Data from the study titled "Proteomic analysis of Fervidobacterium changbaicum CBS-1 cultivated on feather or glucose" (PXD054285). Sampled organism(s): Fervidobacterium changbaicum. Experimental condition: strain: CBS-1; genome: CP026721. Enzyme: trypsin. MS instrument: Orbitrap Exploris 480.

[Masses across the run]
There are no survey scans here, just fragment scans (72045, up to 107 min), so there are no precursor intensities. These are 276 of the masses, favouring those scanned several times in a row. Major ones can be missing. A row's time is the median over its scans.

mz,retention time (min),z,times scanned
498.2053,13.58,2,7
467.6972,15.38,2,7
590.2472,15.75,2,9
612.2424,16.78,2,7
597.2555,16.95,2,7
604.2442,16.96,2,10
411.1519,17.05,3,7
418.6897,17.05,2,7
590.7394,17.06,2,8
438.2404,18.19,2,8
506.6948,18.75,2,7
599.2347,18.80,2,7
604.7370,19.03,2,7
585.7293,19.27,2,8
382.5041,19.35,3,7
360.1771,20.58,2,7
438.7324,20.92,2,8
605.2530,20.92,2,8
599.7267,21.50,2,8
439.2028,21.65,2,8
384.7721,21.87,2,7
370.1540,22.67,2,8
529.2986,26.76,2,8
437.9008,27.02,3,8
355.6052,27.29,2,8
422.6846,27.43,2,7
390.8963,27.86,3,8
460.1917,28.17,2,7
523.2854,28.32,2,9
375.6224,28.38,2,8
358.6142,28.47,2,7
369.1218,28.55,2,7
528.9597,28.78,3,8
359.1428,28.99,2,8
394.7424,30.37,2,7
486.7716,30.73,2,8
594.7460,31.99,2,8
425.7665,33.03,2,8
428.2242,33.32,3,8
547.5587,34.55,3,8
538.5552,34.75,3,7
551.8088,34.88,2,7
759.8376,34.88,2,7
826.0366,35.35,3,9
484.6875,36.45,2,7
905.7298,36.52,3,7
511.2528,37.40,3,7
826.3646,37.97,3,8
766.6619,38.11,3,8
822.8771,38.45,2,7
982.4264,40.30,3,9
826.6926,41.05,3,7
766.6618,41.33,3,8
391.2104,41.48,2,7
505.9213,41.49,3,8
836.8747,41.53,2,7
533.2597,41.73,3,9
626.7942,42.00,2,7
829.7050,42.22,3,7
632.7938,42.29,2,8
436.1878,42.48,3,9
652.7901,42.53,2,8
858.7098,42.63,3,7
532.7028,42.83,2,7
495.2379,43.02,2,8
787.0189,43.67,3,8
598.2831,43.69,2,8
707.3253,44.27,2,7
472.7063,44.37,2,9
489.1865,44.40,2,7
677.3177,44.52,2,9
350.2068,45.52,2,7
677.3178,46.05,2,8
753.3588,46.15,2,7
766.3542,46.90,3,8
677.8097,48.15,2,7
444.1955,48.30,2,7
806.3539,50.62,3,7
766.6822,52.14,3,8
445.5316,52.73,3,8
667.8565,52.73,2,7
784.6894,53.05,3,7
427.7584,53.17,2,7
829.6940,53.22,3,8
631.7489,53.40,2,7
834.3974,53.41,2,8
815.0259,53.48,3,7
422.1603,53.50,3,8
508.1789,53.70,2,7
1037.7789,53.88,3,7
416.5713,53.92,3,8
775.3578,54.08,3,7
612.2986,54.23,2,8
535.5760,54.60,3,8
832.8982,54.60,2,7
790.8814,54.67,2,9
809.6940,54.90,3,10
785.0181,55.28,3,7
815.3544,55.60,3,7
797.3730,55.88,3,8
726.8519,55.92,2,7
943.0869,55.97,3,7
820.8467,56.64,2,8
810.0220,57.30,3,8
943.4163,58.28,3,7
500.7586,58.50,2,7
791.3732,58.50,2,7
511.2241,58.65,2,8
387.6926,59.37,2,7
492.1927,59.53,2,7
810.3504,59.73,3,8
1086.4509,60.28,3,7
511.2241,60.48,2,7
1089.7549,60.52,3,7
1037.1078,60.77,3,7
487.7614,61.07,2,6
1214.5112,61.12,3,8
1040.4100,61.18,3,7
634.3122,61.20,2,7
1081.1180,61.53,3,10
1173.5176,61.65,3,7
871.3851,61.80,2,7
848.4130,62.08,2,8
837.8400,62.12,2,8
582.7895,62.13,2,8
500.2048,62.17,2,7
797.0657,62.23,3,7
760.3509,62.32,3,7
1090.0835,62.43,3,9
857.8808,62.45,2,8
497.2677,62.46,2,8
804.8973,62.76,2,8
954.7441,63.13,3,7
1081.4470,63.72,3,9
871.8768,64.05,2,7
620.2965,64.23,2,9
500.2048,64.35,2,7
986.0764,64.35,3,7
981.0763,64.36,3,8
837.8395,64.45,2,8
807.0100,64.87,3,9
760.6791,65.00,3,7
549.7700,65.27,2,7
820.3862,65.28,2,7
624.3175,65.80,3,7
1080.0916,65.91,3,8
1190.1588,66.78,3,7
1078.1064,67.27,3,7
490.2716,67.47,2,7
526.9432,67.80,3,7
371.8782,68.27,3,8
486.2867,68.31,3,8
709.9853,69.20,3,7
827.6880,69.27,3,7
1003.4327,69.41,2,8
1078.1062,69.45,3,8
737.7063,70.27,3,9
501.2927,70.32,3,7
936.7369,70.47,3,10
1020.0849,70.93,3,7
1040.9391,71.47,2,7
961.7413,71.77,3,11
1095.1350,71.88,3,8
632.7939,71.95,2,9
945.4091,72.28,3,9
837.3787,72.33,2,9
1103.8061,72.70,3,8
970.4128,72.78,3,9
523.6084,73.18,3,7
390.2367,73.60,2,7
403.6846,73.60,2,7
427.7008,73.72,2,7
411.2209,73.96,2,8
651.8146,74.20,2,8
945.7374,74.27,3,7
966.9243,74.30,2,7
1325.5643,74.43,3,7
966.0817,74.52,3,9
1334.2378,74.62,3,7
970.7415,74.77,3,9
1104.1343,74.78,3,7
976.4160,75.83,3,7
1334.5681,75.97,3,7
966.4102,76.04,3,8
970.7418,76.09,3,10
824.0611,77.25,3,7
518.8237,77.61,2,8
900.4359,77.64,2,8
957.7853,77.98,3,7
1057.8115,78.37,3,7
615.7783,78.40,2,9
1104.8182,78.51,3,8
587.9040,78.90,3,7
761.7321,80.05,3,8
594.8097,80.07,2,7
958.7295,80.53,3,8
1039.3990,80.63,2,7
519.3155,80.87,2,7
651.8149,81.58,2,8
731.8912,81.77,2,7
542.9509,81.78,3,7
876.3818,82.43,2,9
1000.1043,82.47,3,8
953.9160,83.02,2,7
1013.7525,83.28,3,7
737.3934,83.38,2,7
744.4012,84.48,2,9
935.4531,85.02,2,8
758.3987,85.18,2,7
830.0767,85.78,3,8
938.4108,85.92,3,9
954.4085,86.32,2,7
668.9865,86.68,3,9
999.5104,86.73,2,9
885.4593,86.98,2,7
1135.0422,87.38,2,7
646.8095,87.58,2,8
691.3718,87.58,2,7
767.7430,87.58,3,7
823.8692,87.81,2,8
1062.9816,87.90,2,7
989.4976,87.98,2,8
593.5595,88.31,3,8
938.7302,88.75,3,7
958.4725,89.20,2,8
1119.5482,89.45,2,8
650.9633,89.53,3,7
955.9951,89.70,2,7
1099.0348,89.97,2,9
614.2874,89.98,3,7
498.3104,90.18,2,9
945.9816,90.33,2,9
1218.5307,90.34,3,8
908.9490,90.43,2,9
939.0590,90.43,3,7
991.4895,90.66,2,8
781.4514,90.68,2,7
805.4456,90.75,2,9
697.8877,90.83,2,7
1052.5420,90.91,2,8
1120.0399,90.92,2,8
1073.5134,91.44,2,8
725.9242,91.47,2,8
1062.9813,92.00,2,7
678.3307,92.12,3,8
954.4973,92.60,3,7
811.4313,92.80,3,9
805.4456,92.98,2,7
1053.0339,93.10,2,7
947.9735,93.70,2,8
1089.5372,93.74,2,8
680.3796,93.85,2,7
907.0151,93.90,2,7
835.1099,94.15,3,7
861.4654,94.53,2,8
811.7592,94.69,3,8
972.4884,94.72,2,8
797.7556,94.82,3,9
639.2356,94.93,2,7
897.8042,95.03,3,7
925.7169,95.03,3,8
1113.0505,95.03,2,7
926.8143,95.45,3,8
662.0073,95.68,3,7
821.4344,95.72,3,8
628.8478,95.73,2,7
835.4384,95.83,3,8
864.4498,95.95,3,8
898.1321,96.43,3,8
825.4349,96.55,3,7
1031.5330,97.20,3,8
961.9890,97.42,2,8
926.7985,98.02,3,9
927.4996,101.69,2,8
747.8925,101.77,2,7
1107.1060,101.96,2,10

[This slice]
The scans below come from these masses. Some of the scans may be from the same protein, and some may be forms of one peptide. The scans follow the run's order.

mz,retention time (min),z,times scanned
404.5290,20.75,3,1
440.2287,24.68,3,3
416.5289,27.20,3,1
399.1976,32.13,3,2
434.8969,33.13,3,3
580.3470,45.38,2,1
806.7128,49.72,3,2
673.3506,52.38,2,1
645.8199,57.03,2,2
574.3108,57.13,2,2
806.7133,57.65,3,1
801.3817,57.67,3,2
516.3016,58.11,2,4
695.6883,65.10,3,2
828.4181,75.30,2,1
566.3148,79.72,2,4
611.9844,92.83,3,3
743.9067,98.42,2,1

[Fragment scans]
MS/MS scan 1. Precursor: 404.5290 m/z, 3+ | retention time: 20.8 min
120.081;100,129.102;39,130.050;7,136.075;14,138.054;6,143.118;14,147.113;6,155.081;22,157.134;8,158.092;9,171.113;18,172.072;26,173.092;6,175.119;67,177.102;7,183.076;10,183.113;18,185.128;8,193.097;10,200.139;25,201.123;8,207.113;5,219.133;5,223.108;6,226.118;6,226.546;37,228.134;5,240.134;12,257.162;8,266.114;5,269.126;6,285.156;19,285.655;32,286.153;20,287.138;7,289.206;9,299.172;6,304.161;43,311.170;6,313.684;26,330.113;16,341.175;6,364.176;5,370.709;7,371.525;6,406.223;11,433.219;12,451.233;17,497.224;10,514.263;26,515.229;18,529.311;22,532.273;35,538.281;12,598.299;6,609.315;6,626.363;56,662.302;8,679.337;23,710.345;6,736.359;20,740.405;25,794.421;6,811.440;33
Shortlist:
* EAM[+15.9949]KGFEVER 99%
Source protein: Dipeptidase PepV (CBS1_03645, A0ABX5QR39)
Peak labels: 120.081 -> F immonium, 175.119 -> y(1), 304.161 -> y(2), 532.273 -> y(4), 514.263 -> y(4)-H2O, 679.337 -> y(5), 736.359 -> y(6), 286.153 -> y(2)-H2O, 515.229 -> b(5)-H2O, 330.113 -> b(3)-H2O, 183.076 -> b(2)-H2O, 158.092 -> y(1)-NH3, 662.302 -> b(6)-H2O, 287.138 -> y(2)-NH3, 173.092 -> a(2)
Another precursor seems to contribute: LGNIANPPKER/3 at m/z 403.56, with 171.113 -> b(2), 285.156 -> b(3), 529.311 -> y(4), 626.363 -> y(5), 740.405 -> y(6), 811.440 -> y(7)

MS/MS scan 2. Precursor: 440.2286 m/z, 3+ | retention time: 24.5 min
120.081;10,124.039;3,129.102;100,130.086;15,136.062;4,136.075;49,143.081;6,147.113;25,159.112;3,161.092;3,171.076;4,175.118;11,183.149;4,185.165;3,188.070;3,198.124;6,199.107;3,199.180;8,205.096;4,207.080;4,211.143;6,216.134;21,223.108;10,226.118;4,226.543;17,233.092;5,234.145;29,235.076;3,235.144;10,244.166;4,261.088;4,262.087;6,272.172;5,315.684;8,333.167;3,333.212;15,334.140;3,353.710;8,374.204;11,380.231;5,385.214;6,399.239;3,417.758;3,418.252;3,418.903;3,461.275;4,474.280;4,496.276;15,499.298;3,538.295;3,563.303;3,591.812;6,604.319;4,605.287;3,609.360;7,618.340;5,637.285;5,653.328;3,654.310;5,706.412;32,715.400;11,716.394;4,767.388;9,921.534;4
Shortlist:
* M[+15.9949]SYSKPLYVSK 99%
Source protein: Dipeptidase PepV (CBS1_03645, A0ABX5QR39)
Peak labels: 129.102 -> y(1)-H2O, 136.075 -> Y immonium, 706.412 -> y(6), 234.145 -> y(2), 147.113 -> y(1), 216.134 -> y(2)-H2O, 130.086 -> y(1)-NH3, 496.276 -> y(4), 333.212 -> y(3), 374.204 -> int PLY, 353.710 -> y(6)²⁺, 609.360 -> y(5), 461.275 -> y(8)²⁺, 921.534 -> y(8), 207.080 -> a(2), 171.076 -> b(2)-CH4SO, 334.140 -> b(3)-CH4SO, 235.076 -> b(2), 417.758 -> y(7)²⁺

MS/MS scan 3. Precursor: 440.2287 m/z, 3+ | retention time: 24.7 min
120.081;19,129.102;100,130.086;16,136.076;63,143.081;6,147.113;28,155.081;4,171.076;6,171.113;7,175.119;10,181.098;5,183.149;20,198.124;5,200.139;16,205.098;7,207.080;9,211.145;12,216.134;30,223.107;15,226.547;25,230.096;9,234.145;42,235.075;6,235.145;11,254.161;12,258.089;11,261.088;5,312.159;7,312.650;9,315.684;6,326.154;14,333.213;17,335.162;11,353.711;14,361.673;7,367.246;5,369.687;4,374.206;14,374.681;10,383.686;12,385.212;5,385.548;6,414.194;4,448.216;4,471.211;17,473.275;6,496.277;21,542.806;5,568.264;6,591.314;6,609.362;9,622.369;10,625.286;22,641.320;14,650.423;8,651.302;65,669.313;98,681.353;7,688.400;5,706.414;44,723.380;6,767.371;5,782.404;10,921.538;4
The same precursor as scan 2 and at about the same time. Shared peaks include that scan's y(1), y(2), y(3), y(4), y(5), y(6), y(6)²⁺ and y(8).
Shortlist:
* M[+15.9949]SYSKPLYVSK 99%
Source protein: Dipeptidase PepV (CBS1_03645, A0ABX5QR39)
Peak labels: 129.102 -> y(1)-H2O, 136.076 -> Y immonium, 706.414 -> y(6), 234.145 -> y(2), 216.134 -> y(2)-H2O, 147.113 -> y(1), 496.277 -> y(4), 333.213 -> y(3), 130.086 -> y(1)-NH3, 374.206 -> int PLY, 353.711 -> y(6)²⁺, 207.080 -> a(2), 609.362 -> y(5), 171.076 -> b(2)-CH4SO, 473.275 -> int PLYV, 235.075 -> b(2), 542.806 -> y(9)²⁺, 688.400 -> y(6)-H2O, 921.538 -> y(8)

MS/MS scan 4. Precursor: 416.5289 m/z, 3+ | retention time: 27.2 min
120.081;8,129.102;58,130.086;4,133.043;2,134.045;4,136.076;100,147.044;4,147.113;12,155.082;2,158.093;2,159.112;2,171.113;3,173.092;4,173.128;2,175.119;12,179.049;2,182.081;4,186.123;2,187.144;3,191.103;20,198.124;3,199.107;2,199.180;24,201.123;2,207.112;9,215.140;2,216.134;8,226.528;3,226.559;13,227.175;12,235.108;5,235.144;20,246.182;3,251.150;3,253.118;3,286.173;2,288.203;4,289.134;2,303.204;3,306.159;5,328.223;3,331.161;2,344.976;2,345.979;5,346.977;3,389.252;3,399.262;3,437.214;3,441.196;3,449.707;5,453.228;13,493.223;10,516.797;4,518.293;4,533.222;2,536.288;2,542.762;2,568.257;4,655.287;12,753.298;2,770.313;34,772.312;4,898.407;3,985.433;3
Shortlist:
* YVSKDSDFMR 99%
Source protein: Dipeptidase PepV (CBS1_03645, A0ABX5QR39)
Peak labels: 136.076 -> Y immonium, 770.313 -> y(6), 235.144 -> a(2), 453.228 -> y(3), 175.119 -> y(1), 655.287 -> y(5), 493.223 -> y(8)²⁺, 120.081 -> F immonium, 216.134 -> int SK, 449.707 -> y(7)²⁺, 306.159 -> y(2), 568.257 -> y(4), 898.407 -> y(7), 198.124 -> int SK-H2O, 441.196 -> y(7)-NH3²⁺, 985.433 -> y(8), 331.161 -> int SKD, 158.093 -> y(1)-NH3, 542.762 -> y(9)²⁺, 289.134 -> y(2)-NH3

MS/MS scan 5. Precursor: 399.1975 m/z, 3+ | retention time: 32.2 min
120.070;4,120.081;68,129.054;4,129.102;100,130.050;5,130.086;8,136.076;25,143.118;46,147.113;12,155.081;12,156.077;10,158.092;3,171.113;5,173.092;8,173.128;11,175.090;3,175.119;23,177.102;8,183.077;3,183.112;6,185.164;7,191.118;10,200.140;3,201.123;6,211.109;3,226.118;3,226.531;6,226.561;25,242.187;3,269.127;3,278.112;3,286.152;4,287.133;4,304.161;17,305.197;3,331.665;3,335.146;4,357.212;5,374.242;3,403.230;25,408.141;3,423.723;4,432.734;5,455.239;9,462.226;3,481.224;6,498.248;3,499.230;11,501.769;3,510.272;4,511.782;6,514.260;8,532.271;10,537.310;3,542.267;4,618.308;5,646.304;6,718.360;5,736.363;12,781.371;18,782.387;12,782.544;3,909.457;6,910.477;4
Relative to scan 1, the neutral mass is about 15.99 Da lighter. The peaks in common include that scan's y(1), y(2), y(4) and y(6).
Shortlist:
* EAMKGFEVER 99%
Source protein: Dipeptidase PepV (CBS1_03645, A0ABX5QR39)
Peak labels: 120.081 -> F immonium, 403.230 -> y(3), 175.119 -> y(1), 304.161 -> y(2), 736.363 -> y(6), 499.230 -> b(5)-H2O, 532.271 -> y(4), 173.092 -> a(2), 514.260 -> y(4)-H2O, 646.304 -> b(6)-H2O, 432.734 -> y(7)²⁺, 423.723 -> y(7)-H2O²⁺, 287.133 -> y(2)-NH3, 286.152 -> y(2)-H2O, 183.077 -> b(2)-H2O, 158.092 -> y(1)-NH3, 498.248 -> y(8)²⁺

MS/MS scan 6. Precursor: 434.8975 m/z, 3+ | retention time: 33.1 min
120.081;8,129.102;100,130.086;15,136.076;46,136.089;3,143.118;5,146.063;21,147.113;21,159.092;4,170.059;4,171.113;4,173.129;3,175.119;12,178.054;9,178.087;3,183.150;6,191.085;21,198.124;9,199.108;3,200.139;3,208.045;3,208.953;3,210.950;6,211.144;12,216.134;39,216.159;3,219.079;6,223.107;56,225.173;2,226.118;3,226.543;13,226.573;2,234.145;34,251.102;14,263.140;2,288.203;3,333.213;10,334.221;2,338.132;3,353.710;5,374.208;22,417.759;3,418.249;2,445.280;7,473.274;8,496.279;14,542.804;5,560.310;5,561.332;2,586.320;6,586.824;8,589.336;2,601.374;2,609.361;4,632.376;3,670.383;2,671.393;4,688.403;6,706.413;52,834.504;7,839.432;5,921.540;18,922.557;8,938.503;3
Relative to scan 2, the neutral mass is about 15.99 Da lighter. Recurring here: that scan's y(2), y(3), y(4), y(5), y(6), y(6)²⁺, y(7)²⁺ and y(8). Shifted by that mass: that scan's b(2) to 219.079.
Shortlist:
* MSYSKPLYVSK 99%
Source protein: Dipeptidase PepV (CBS1_03645, A0ABX5QR39)
Peak labels: 129.102 -> y(1)-H2O, 223.107 -> int SY-CO, 706.413 -> y(6), 136.076 -> Y immonium, 216.134 -> y(2)-H2O, 234.145 -> y(2), 374.208 -> int PLY, 147.113 -> y(1), 191.085 -> a(2), 921.540 -> y(8), 130.086 -> y(1)-NH3, 251.102 -> int SY, 496.279 -> y(4), 211.144 -> int PL, 333.213 -> y(3), 473.274 -> int PLYV, 586.824 -> y(10)²⁺ M+1, 834.504 -> y(7), 586.320 -> y(10)²⁺, 183.150 -> int PL-CO, 688.403 -> y(6)-H2O, 219.079 -> b(2), 353.710 -> y(6)²⁺, 542.804 -> y(9)²⁺, 560.310 -> int PLYVS, 609.361 -> y(5), 338.132 -> int SYS, 417.759 -> y(7)²⁺, 263.140 -> int YV

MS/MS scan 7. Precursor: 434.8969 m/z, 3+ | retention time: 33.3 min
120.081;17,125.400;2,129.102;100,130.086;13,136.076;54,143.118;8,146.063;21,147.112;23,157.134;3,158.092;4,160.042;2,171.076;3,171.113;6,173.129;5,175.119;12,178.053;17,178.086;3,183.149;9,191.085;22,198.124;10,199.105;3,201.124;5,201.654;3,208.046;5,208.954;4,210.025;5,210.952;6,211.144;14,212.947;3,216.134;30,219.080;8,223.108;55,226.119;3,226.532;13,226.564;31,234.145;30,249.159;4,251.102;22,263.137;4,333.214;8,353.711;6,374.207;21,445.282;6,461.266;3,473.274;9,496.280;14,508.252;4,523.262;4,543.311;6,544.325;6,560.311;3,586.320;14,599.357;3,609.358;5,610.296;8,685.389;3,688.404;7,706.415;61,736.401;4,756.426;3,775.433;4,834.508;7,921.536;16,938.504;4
Same precursor as scan 6 and at about the same time. The peaks in common include scan 6's y(3), y(4), y(5), y(6), y(6)²⁺, y(7), y(8) and y(10)²⁺.
Shortlist:
* MSYSKPLYVSK 99%
Source protein: Dipeptidase PepV (CBS1_03645, A0ABX5QR39)
Peak labels: 129.102 -> y(1)-H2O, 706.415 -> y(6), 136.076 -> Y immonium, 216.134 -> y(2)-H2O, 234.145 -> y(2), 147.112 -> y(1), 191.085 -> a(2), 374.207 -> int PLY, 921.536 -> y(8), 496.280 -> y(4), 586.320 -> y(10)²⁺, 130.086 -> y(1)-NH3, 473.274 -> int PLYV, 219.080 -> b(2), 333.214 -> y(3), 688.404 -> y(6)-H2O, 834.508 -> y(7), 353.711 -> y(6)²⁺, 609.358 -> y(5), 560.311 -> int PLYVS, 461.266 -> y(8)²⁺

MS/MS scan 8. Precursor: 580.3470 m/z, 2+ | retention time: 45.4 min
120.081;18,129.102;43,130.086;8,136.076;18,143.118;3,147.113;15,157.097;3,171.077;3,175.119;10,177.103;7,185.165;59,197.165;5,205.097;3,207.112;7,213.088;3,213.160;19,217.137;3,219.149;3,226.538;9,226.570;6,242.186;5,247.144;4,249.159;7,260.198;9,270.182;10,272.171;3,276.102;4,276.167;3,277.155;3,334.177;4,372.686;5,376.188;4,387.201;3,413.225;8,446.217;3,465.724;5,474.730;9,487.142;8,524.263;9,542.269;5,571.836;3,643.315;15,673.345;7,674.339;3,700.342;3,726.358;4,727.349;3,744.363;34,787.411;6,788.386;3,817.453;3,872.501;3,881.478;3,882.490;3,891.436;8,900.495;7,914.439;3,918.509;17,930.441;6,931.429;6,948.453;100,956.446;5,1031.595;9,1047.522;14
Shortlist:
* KLTC[+57.0215]NLGILK 90%
Source protein: Dipeptidase PepV (CBS1_03645, A0ABX5QR39)
Peak labels: 129.102 -> y(1)-H2O, 918.509 -> y(8), 147.113 -> y(1), 1031.595 -> y(9), 260.198 -> y(2), 130.086 -> y(1)-NH3, 900.495 -> b(8), 787.411 -> b(7), 242.186 -> b(2), 872.501 -> a(8), 882.490 -> b(8)-H2O, 817.453 -> y(7), 571.836 -> prec-NH3²⁺

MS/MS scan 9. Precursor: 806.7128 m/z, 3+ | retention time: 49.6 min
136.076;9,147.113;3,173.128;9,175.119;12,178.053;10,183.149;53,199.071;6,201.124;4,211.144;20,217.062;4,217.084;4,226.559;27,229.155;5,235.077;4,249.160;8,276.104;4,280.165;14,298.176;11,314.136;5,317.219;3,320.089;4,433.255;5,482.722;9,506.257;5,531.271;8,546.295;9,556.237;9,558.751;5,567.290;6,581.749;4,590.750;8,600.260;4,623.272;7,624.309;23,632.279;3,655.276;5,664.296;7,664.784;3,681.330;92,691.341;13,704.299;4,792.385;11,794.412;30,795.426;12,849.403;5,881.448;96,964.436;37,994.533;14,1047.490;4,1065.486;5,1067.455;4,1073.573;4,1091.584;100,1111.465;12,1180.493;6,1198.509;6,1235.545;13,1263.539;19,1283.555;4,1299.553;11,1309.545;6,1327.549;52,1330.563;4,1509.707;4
Shortlist:
* IYREETGDM[+15.9949]SEPISIGGGTYAR 99%
Source protein: Dipeptidase PepV (CBS1_03645, A0ABX5QR39)
Peak labels: 1091.584 -> y(11), 881.448 -> y(9), 681.330 -> y(7), 183.149 -> int PI-CO, 1327.549 -> b(11), 964.436 -> b(8), 794.412 -> y(8), 624.309 -> y(6), 211.144 -> int PI, 1263.539 -> b(11)-CH4SO, 280.165 -> int PIS-H2O, 994.533 -> y(10), 691.341 -> b(5), 1111.465 -> b(9), 175.119 -> y(1), 1299.553 -> a(11), 792.385 -> b(6), 298.176 -> int PIS, 136.076 -> Y immonium, 173.128 -> int IS-CO, 556.237 -> b(9)²⁺, 482.722 -> b(8)²⁺, 546.295 -> y(11)²⁺, 590.750 -> b(10)-H2O²⁺, 249.160 -> a(2), 1198.509 -> b(10), 567.290 -> y(5), 1180.493 -> b(10)-H2O, 1309.545 -> b(11)-H2O, 433.255 -> b(3), 849.403 -> b(7), 655.276 -> b(11)-H2O²⁺, 314.136 -> int SEP, 201.124 -> int IS, 320.089 -> int GDM[+15.9949], 1073.573 -> y(11)-H2O

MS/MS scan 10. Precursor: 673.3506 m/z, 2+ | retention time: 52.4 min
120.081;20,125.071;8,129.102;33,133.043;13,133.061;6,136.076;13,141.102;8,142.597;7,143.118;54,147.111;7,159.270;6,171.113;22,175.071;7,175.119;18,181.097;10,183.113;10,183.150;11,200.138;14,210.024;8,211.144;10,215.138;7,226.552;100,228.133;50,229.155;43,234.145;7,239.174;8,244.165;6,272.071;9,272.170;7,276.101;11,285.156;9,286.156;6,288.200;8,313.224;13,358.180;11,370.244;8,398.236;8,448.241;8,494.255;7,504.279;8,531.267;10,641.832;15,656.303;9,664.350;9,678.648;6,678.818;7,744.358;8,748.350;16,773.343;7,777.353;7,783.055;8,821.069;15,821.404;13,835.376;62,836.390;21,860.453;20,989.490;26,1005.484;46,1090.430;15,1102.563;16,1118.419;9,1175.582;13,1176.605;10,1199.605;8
Shortlist:
* GIGLGISGQDDVSK 99%
Source protein: Dipeptidase PepV (CBS1_03645, A0ABX5QR39)
Peak labels: 835.376 -> y(8), 143.118 -> a(2), 228.133 -> b(3), 1005.484 -> y(10), 129.102 -> y(1)-H2O, 171.113 -> b(2), 748.350 -> y(7), 200.138 -> a(3), 1175.582 -> y(12), 664.350 -> prec-H2O²⁺, 370.244 -> a(5), 1199.605 -> b(13), 398.236 -> b(5), 448.241 -> y(4), 147.111 -> y(1), 234.145 -> y(2)

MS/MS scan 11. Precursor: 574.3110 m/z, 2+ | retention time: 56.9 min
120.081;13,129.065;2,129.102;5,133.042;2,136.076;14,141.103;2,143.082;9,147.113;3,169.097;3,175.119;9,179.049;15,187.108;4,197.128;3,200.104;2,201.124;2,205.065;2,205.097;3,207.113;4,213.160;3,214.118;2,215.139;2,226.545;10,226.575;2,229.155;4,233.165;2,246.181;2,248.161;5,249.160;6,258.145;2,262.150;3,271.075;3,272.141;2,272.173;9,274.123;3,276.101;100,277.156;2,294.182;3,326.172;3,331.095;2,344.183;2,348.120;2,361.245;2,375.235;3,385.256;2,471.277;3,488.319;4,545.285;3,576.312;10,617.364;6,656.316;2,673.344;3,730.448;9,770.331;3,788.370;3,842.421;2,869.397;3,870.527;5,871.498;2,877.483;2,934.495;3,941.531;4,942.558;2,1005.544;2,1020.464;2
Shortlist:
* AAAGM[+15.9949]LELLSR 50%
* AAAGM[+15.9949]LEILSR 50%
Source protein: Dipeptidase PepV (CBS1_03645, A0ABX5QR39)
Peak labels for the first candidate: 175.119 -> y(1), 730.448 -> y(6), 143.082 -> b(2), 617.364 -> y(5), 488.319 -> y(4), 934.495 -> y(8), 375.235 -> y(3), 262.150 -> y(2), 214.118 -> b(3), 877.483 -> y(7), 1005.544 -> y(9)

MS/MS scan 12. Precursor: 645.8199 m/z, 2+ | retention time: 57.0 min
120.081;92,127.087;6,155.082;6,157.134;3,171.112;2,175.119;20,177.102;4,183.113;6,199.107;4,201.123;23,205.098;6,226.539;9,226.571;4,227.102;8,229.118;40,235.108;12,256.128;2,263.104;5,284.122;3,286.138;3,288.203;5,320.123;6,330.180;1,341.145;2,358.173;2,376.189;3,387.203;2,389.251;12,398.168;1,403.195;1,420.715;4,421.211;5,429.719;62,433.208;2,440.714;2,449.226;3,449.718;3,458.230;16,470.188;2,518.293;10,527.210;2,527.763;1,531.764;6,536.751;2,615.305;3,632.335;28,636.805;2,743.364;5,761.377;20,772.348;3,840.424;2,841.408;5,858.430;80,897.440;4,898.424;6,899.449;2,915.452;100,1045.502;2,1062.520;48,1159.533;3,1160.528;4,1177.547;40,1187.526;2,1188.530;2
Shortlist:
* IDFGPENETIR 99%
Source protein: Dipeptidase PepV (CBS1_03645, A0ABX5QR39)
Peak labels: 915.452 -> y(8), 120.081 -> F immonium, 858.430 -> y(7), 429.719 -> y(7)²⁺, 1062.520 -> y(9), 229.118 -> b(2), 1177.547 -> y(10), 632.335 -> y(5), 201.123 -> a(2), 175.119 -> y(1), 761.377 -> y(6), 458.230 -> y(8)²⁺, 235.108 -> int DF-CO, 389.251 -> y(3), 518.293 -> y(4), 227.102 -> int PE, 531.764 -> y(9)²⁺, 155.082 -> int GP, 898.424 -> y(8)-NH3, 205.098 -> int FG, 320.123 -> int DFG, 127.087 -> int GP-CO, 743.364 -> y(6)-H2O, 263.104 -> int DF, 288.203 -> y(2), 841.408 -> y(7)-NH3, 177.102 -> int FG-CO, 420.715 -> y(7)-H2O²⁺, 199.107 -> int PE-CO, 1160.528 -> y(10)-NH3, 897.440 -> y(8)-H2O, 1159.533 -> y(10)-H2O, 449.718 -> y(8)-NH3²⁺, 615.305 -> y(5)-NH3, 449.226 -> y(8)-H2O²⁺, 284.122 -> int GPE, 376.189 -> b(3), 341.145 -> int PEN, 1045.502 -> y(9)-NH3, 470.188 -> int PENE, 358.173 -> b(3)-H2O, 433.208 -> b(4), 840.424 -> y(7)-H2O, 398.168 -> int GPEN

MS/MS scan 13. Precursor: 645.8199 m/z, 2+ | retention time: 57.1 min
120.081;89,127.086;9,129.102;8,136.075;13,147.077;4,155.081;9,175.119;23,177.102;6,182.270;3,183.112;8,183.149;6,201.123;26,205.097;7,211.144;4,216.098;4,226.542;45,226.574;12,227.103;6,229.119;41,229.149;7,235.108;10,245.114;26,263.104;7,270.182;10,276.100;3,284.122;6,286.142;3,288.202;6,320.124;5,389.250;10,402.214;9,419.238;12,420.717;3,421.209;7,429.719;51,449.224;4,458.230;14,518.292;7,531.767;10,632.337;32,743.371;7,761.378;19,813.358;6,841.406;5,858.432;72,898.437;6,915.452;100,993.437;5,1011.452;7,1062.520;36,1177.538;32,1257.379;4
Same precursor as scan 12 and at about the same time. The peaks in common include that scan's y(6), y(7), y(7)²⁺, y(8), y(8)²⁺, y(9), y(9)²⁺ and y(10).
Shortlist:
* IDFGPENETIR 99%
Source protein: Dipeptidase PepV (CBS1_03645, A0ABX5QR39)
Peak labels: 915.452 -> y(8), 120.081 -> F immonium, 858.432 -> y(7), 429.719 -> y(7)²⁺, 229.119 -> b(2), 1062.520 -> y(9), 1177.538 -> y(10), 632.337 -> y(5), 201.123 -> a(2), 175.119 -> y(1), 761.378 -> y(6), 458.230 -> y(8)²⁺, 389.250 -> y(3), 235.108 -> int DF-CO, 531.767 -> y(9)²⁺, 127.086 -> int GP-CO, 155.081 -> int GP, 743.371 -> y(6)-H2O, 421.209 -> y(7)-NH3²⁺, 518.292 -> y(4), 205.097 -> int FG, 263.104 -> int DF, 284.122 -> int GPE, 288.202 -> y(2), 177.102 -> int FG-CO, 227.103 -> int PE, 320.124 -> int DFG, 841.406 -> y(7)-NH3, 449.224 -> y(8)-H2O²⁺, 420.717 -> y(7)-H2O²⁺

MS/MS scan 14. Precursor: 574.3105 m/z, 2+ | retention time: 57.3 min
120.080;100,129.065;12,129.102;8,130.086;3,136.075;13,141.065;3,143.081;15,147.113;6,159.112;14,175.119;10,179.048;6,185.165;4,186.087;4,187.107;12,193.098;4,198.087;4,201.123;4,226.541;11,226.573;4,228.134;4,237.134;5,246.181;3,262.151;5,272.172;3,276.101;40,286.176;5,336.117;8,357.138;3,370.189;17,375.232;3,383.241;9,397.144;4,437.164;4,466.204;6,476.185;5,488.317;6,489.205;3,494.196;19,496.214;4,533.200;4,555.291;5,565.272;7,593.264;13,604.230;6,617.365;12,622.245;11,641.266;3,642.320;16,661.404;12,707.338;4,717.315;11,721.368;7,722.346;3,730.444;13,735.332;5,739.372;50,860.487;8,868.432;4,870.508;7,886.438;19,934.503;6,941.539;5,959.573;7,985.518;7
Shortlist:
* AAAGM[+15.9949]LELLSR 45%
* AAAGM[+15.9949]LEILSR 45%
Source protein: Dipeptidase PepV (CBS1_03645, A0ABX5QR39)
Peak labels for the first candidate: 143.081 -> b(2), 730.444 -> y(6), 617.365 -> y(5), 175.119 -> y(1), 870.508 -> y(8)-CH4SO, 934.503 -> y(8), 488.317 -> y(4), 262.151 -> y(2), 941.539 -> y(9)-CH4SO, 375.232 -> y(3)

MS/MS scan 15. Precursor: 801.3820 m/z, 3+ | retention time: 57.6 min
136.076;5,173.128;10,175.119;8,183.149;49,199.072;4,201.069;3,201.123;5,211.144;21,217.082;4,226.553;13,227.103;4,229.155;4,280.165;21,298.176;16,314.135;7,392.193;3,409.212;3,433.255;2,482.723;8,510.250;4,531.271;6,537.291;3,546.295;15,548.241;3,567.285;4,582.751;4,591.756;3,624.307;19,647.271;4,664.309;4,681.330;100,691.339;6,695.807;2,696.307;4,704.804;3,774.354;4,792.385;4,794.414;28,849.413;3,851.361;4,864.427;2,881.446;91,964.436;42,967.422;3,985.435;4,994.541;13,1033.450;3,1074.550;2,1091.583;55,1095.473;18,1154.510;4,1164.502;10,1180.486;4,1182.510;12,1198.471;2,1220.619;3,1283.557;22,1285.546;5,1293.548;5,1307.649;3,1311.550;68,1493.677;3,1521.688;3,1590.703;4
Compared with scan 9, the neutral mass is about 15.99 Da lighter. Recurring here: scan 9's y(5), y(6), y(7), y(8), y(9), y(10), y(11) and y(11)²⁺. Shifted by that mass, divided by the ion's charge: scan 9's b(9) to 1095.473, b(9)²⁺ to 548.241, b(10) to 1182.510, b(11) to 1311.550.
Shortlist:
* IYREETGDMSEPISIGGGTYAR 99%
Source protein: Dipeptidase PepV (CBS1_03645, A0ABX5QR39)
Peak labels: 681.330 -> y(7), 881.446 -> y(9), 1311.550 -> b(11), 1091.583 -> y(11), 183.149 -> int PI-CO, 964.436 -> b(8), 794.414 -> y(8), 1283.557 -> a(11), 211.144 -> int PI, 280.165 -> int PIS-H2O, 624.307 -> y(6), 1095.473 -> b(9), 298.176 -> int PIS, 546.295 -> y(11)²⁺, 994.541 -> y(10), 1182.510 -> b(10), 1164.502 -> b(10)-H2O, 173.128 -> int IS-CO, 482.723 -> b(8)²⁺, 175.119 -> y(1), 314.135 -> int SEP, 691.339 -> b(5), 201.123 -> int IS, 1293.548 -> b(11)-H2O, 136.076 -> Y immonium, 985.435 -> y(19)²⁺, 582.751 -> b(10)-H2O²⁺, 567.285 -> y(5), 227.103 -> int EP, 217.082 -> int SE, 199.072 -> int SE-H2O, 647.271 -> b(11)-H2O²⁺, 1590.703 -> b(14)-H2O, 792.385 -> b(6), 696.307 -> b(12)-H2O²⁺ M+1, 1154.510 -> a(10), 664.309 -> y(7)-NH3, 1220.619 -> y(12), 1521.688 -> b(13), 704.804 -> b(12)²⁺, 1307.649 -> y(13), 591.756 -> b(10)²⁺, 849.413 -> b(7), 548.241 -> b(9)²⁺, 392.193 -> y(3)-NH3, 537.291 -> y(11)-H2O²⁺, 695.807 -> b(12)-H2O²⁺, 433.255 -> b(3), 1074.550 -> y(11)-NH3, 864.427 -> y(9)-NH3

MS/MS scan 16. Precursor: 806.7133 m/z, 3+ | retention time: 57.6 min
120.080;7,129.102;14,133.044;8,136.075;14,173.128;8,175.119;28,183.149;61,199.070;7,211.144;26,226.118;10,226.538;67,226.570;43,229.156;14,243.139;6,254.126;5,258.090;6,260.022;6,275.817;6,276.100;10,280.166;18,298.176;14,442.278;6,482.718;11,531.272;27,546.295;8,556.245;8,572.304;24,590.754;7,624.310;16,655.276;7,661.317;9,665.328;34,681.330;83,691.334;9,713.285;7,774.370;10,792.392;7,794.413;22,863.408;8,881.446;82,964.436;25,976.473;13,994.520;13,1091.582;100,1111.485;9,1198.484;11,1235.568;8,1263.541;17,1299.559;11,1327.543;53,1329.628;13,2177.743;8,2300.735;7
Same precursor as scan 9, but 8 min later. Shared peaks include that scan's y(1), y(6), y(7), y(8), y(9), y(10), y(11) and y(11)²⁺.
Shortlist:
* IYREETGDM[+15.9949]SEPISIGGGTYAR 99%
Source protein: Dipeptidase PepV (CBS1_03645, A0ABX5QR39)
Peak labels: 1091.582 -> y(11), 681.330 -> y(7), 881.446 -> y(9), 183.149 -> int PI-CO, 1327.543 -> b(11), 175.119 -> y(1), 211.144 -> int PI, 964.436 -> b(8), 794.413 -> y(8), 280.166 -> int PIS-H2O, 1263.541 -> b(11)-CH4SO, 624.310 -> y(6), 298.176 -> int PIS, 136.075 -> Y immonium, 994.520 -> y(10), 1198.484 -> b(10), 482.718 -> b(8)²⁺, 774.370 -> b(6)-H2O, 691.334 -> b(5), 1111.485 -> b(9), 556.245 -> b(9)²⁺, 546.295 -> y(11)²⁺, 590.754 -> b(10)-H2O²⁺, 792.392 -> b(6), 655.276 -> b(11)-H2O²⁺

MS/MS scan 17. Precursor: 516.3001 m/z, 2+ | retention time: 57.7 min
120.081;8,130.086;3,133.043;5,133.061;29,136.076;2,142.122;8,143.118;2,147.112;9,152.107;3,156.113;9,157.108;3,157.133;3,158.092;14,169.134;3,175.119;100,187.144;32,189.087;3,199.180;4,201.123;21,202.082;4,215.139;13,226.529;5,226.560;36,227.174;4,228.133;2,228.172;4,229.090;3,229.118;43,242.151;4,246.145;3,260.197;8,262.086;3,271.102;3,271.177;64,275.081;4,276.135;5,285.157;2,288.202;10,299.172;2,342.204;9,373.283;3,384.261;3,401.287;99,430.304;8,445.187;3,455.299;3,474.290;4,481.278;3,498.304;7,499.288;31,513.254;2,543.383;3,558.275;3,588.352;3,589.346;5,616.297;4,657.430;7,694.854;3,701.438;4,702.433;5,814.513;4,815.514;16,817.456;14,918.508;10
Relative to scan 8, this peptide measures about 128.09 Da lighter. The peaks in common include scan 8's y(1), y(2), y(7) and y(8).
Shortlist:
* LTC[+57.0215]NLGILK 90%
Source protein: Dipeptidase PepV (CBS1_03645, A0ABX5QR39)
Peak labels: 187.144 -> a(2), 817.456 -> y(7), 215.139 -> b(2), 918.508 -> y(8), 147.112 -> y(1), 430.304 -> y(4), 260.197 -> y(2), 657.430 -> y(6), 133.043 -> C(cam) immonium, 130.086 -> y(1)-NH3, 543.383 -> y(5), 373.283 -> y(3)

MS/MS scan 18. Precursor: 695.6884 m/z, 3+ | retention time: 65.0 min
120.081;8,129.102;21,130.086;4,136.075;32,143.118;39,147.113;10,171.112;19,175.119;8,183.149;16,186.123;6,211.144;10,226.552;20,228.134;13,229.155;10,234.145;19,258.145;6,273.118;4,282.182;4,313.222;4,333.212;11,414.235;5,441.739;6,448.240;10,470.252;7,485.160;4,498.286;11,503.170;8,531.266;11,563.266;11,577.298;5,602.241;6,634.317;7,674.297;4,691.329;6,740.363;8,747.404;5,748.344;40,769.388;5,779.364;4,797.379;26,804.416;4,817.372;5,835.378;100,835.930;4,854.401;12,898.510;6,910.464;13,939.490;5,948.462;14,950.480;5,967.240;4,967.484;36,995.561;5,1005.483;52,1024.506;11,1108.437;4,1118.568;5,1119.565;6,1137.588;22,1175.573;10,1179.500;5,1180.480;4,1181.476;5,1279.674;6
Against scan 10, the neutral mass is about 739.36 Da heavier. Recurring here: scan 10's y(1), y(2), y(4), y(7), y(8), y(10) and y(12). Shifted by that mass: scan 10's b(2) to 910.464 (b(8) here), b(3) to 967.484 (b(9) here), b(5) to 1137.588 (b(11) here).
Shortlist:
* LGKDYYGIGLGISGQDDVSK 99%
Source protein: Dipeptidase PepV (CBS1_03645, A0ABX5QR39)
Peak labels: 835.378 -> y(8), 1005.483 -> y(10), 748.344 -> y(7), 143.118 -> a(2), 967.484 -> b(9), 136.075 -> Y immonium, 797.379 -> b(7), 1137.588 -> b(11), 129.102 -> y(1)-H2O, 171.112 -> b(2), 234.145 -> y(2), 948.462 -> y(9), 228.134 -> int GIG, 910.464 -> b(8), 563.266 -> y(5), 333.212 -> y(3), 448.240 -> y(4), 147.113 -> y(1), 1175.573 -> y(12), 740.363 -> b(6), 1119.565 -> y(11) M+1, 691.329 -> y(6), 258.145 -> int GIS, 186.123 -> int GK, 577.298 -> b(5), 1118.568 -> y(11), 817.372 -> y(8)-H2O, 939.490 -> a(9), 769.388 -> a(7), 414.235 -> b(4), 282.182 -> b(3)-NH3, 779.364 -> b(7)-H2O, 674.297 -> y(6)-NH3, 273.118 -> int SGQ, 130.086 -> y(1)-NH3

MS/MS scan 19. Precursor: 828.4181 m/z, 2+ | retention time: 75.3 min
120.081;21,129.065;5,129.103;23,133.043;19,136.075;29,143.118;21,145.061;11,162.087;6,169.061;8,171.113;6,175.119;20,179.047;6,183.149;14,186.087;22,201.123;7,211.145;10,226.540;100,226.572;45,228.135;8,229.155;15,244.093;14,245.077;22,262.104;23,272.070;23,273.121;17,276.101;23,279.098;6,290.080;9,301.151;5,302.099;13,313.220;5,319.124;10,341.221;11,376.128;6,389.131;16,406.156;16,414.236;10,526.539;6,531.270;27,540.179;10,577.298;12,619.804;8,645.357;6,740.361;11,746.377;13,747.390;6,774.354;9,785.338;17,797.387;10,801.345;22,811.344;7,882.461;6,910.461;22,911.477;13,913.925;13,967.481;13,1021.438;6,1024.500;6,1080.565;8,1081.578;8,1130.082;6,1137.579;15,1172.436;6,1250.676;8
Relative to scan 18, the neutral mass is about 429.22 Da lighter. Shared peaks include that scan's b(2), b(4), b(5), b(6), b(7), b(8), b(9) and b(11). Moved by the same mass: scan 18's y(6) to 262.104 (y(2) here), y(7) to 319.124 (y(3) here), y(8) to 406.156 (y(4) here).
Shortlist:
* LGKDYYGIGLGISGQD 99%
Source protein: Dipeptidase PepV (CBS1_03645, A0ABX5QR39)
Peak labels: 136.075 -> Y immonium, 262.104 -> y(2), 910.461 -> b(8), 245.077 -> y(2)-NH3, 143.118 -> a(2), 273.121 -> int SGQ, 389.131 -> y(4)-NH3, 406.156 -> y(4), 1137.579 -> b(11), 244.093 -> y(2)-H2O, 302.099 -> y(3)-NH3, 746.377 -> y(8), 967.481 -> b(9), 577.298 -> b(5), 740.361 -> b(6), 319.124 -> y(3), 797.387 -> b(7), 414.236 -> b(4), 1250.676 -> b(12), 228.135 -> int GIG, 1081.578 -> b(10) M+1, 1080.565 -> b(10), 171.113 -> b(2), 301.151 -> int GKD

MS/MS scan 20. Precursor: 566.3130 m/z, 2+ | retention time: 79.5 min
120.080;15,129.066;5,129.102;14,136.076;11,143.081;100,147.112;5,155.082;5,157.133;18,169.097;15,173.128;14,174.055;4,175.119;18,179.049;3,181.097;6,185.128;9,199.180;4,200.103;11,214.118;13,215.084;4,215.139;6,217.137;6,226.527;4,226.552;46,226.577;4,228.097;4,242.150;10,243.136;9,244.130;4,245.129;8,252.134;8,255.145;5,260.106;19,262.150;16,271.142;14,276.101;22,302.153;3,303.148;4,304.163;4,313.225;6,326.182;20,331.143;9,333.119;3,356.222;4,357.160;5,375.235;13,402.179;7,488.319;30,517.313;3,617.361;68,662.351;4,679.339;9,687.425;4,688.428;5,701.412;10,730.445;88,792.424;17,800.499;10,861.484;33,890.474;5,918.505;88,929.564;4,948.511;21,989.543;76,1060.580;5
Shortlist:
* AAAGMLELLSR 50%
* AAAGMLEILSR 50%
Source protein: Dipeptidase PepV (CBS1_03645, A0ABX5QR39)
Peak labels for the first candidate: 143.081 -> b(2), 730.445 -> y(6), 918.505 -> y(8), 989.543 -> y(9), 617.361 -> y(5), 861.484 -> y(7), 488.319 -> y(4), 260.106 -> int AGM, 175.119 -> y(1), 262.150 -> y(2), 271.142 -> b(4), 214.118 -> b(3), 375.235 -> y(3), 200.103 -> int AAG, 331.143 -> int AAGM, 402.179 -> b(5), 1060.580 -> y(10), 129.066 -> int AG, 302.153 -> int GML

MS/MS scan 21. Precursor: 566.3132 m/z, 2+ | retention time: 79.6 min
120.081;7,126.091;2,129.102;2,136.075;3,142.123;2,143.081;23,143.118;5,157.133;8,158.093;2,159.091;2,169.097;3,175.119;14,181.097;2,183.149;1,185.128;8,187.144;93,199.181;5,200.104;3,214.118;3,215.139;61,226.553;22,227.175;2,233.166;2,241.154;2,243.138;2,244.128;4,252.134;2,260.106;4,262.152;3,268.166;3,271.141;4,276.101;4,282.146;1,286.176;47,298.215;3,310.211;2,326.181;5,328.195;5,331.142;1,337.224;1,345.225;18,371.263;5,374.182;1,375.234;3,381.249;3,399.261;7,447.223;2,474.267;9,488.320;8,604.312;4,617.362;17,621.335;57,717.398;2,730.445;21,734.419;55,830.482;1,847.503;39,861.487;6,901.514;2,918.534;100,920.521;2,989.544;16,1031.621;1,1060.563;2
Shortlist:
* AAAGMLELLSR 50%
* AAAGMLEILSR 50%
Source protein: Dipeptidase PepV (CBS1_03645, A0ABX5QR39)
Peak labels for the first candidate: 143.081 -> b(2), 730.445 -> y(6), 617.362 -> y(5), 989.544 -> y(9), 175.119 -> y(1), 488.320 -> y(4), 861.487 -> y(7), 271.141 -> b(4), 214.118 -> b(3), 262.152 -> y(2), 375.234 -> y(3), 158.093 -> y(1)-NH3

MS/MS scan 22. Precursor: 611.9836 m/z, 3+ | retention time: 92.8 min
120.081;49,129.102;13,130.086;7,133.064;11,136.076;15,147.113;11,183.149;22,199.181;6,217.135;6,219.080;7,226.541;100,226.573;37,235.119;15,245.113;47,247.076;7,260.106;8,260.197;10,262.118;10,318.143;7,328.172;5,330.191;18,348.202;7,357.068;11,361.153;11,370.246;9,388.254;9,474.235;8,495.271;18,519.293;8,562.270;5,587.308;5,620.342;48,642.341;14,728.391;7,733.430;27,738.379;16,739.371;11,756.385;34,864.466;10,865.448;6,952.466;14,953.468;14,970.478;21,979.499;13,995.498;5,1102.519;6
Shortlist:
* HPIFFNVDMITMQIK 99%
Source protein: Dipeptidase PepV (CBS1_03645, A0ABX5QR39)
Peak labels: 120.081 -> F immonium, 620.342 -> y(5), 756.385 -> b(6), 733.430 -> y(6), 970.478 -> b(8), 330.191 -> b(3)-H2O, 495.271 -> b(4), 738.379 -> b(6)-H2O, 235.119 -> b(2), 953.468 -> b(8)-H2O M+1, 952.466 -> b(8)-H2O, 642.341 -> b(5), 129.102 -> y(1)-H2O, 979.499 -> y(8), 361.153 -> int TMQ, 147.113 -> y(1), 260.197 -> y(2), 864.466 -> y(7), 262.118 -> int FN, 370.246 -> y(3)-H2O, 388.254 -> y(3), 519.293 -> y(4), 260.106 -> int MQ, 474.235 -> int ITMQ, 130.086 -> y(1)-NH3, 728.391 -> a(6), 219.080 -> int DM-CO, 247.076 -> int DM, 348.202 -> b(3)

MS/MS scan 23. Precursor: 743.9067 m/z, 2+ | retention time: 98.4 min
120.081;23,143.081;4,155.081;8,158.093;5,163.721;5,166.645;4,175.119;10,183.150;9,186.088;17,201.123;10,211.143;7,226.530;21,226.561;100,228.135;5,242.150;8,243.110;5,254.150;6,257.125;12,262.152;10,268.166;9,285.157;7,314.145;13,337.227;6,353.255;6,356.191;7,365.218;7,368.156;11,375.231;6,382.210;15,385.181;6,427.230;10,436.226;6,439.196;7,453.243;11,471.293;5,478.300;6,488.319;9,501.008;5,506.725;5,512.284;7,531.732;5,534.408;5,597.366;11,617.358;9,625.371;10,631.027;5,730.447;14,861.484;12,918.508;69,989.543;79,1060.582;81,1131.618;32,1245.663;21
Shortlist:
* AGINAAAGMLELLSR 50%
* AGINAAAGMLEILSR 50%
Source protein: Dipeptidase PepV (CBS1_03645, A0ABX5QR39)
Peak labels for the first candidate: 1060.582 -> y(10), 989.543 -> y(9), 918.508 -> y(8), 1131.618 -> y(11), 1245.663 -> y(12), 186.088 -> int NA, 730.447 -> y(6), 257.125 -> int NAA, 861.484 -> y(7), 427.230 -> b(5), 175.119 -> y(1), 262.152 -> y(2), 201.123 -> int LS, 617.358 -> y(5), 488.319 -> y(4), 242.150 -> b(3), 356.191 -> b(4), 285.157 -> int GIN, 375.231 -> y(3), 158.093 -> y(1)-NH3, 471.293 -> y(4)-NH3, 228.135 -> int IN, 143.081 -> int AA

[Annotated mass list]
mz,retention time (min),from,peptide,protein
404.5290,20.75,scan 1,EAM[+15.9949]KGFEVER,Dipeptidase PepV (A0ABX5QR39)
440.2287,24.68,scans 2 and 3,M[+15.9949]SYSKPLYVSK,Dipeptidase PepV (A0ABX5QR39)
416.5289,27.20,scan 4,YVSKDSDFMR,Dipeptidase PepV (A0ABX5QR39)
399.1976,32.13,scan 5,EAMKGFEVER,Dipeptidase PepV (A0ABX5QR39)
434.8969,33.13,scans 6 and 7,MSYSKPLYVSK,Dipeptidase PepV (A0ABX5QR39)
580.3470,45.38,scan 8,KLTC[+57.0215]NLGILK,Dipeptidase PepV (A0ABX5QR39)
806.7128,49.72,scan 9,IYREETGDM[+15.9949]SEPISIGGGTYAR,Dipeptidase PepV (A0ABX5QR39)
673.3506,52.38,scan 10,GIGLGISGQDDVSK,Dipeptidase PepV (A0ABX5QR39)
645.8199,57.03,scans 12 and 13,IDFGPENETIR,Dipeptidase PepV (A0ABX5QR39)
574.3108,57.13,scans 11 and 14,AAAGM[+15.9949]LELLSR (I or L uncertain),Dipeptidase PepV (A0ABX5QR39)
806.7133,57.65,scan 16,IYREETGDM[+15.9949]SEPISIGGGTYAR,Dipeptidase PepV (A0ABX5QR39)
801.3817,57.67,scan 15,IYREETGDMSEPISIGGGTYAR,Dipeptidase PepV (A0ABX5QR39)
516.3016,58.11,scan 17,LTC[+57.0215]NLGILK,Dipeptidase PepV (A0ABX5QR39)
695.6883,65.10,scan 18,LGKDYYGIGLGISGQDDVSK,Dipeptidase PepV (A0ABX5QR39)
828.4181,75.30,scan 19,LGKDYYGIGLGISGQD,Dipeptidase PepV (A0ABX5QR39)
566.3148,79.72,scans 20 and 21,AAAGMLELLSR (I or L uncertain),Dipeptidase PepV (A0ABX5QR39)
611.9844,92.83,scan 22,HPIFFNVDMITMQIK,Dipeptidase PepV (A0ABX5QR39)
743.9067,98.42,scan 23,AGINAAAGMLELLSR (I or L uncertain),Dipeptidase PepV (A0ABX5QR39)

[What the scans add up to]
- Scans 1, 2, 3, 4, 5, 6, 7, 8, 9, 10, 11, 12, 13, 14, 15, 16, 17, 18, 19, 20, 21, 22 and 23: 13 peptides of Dipeptidase PepV (CBS1_03645, A0ABX5QR39). These scans cover residues 274-299, 305-334, 348-389 and 394-415 of its 463 residues.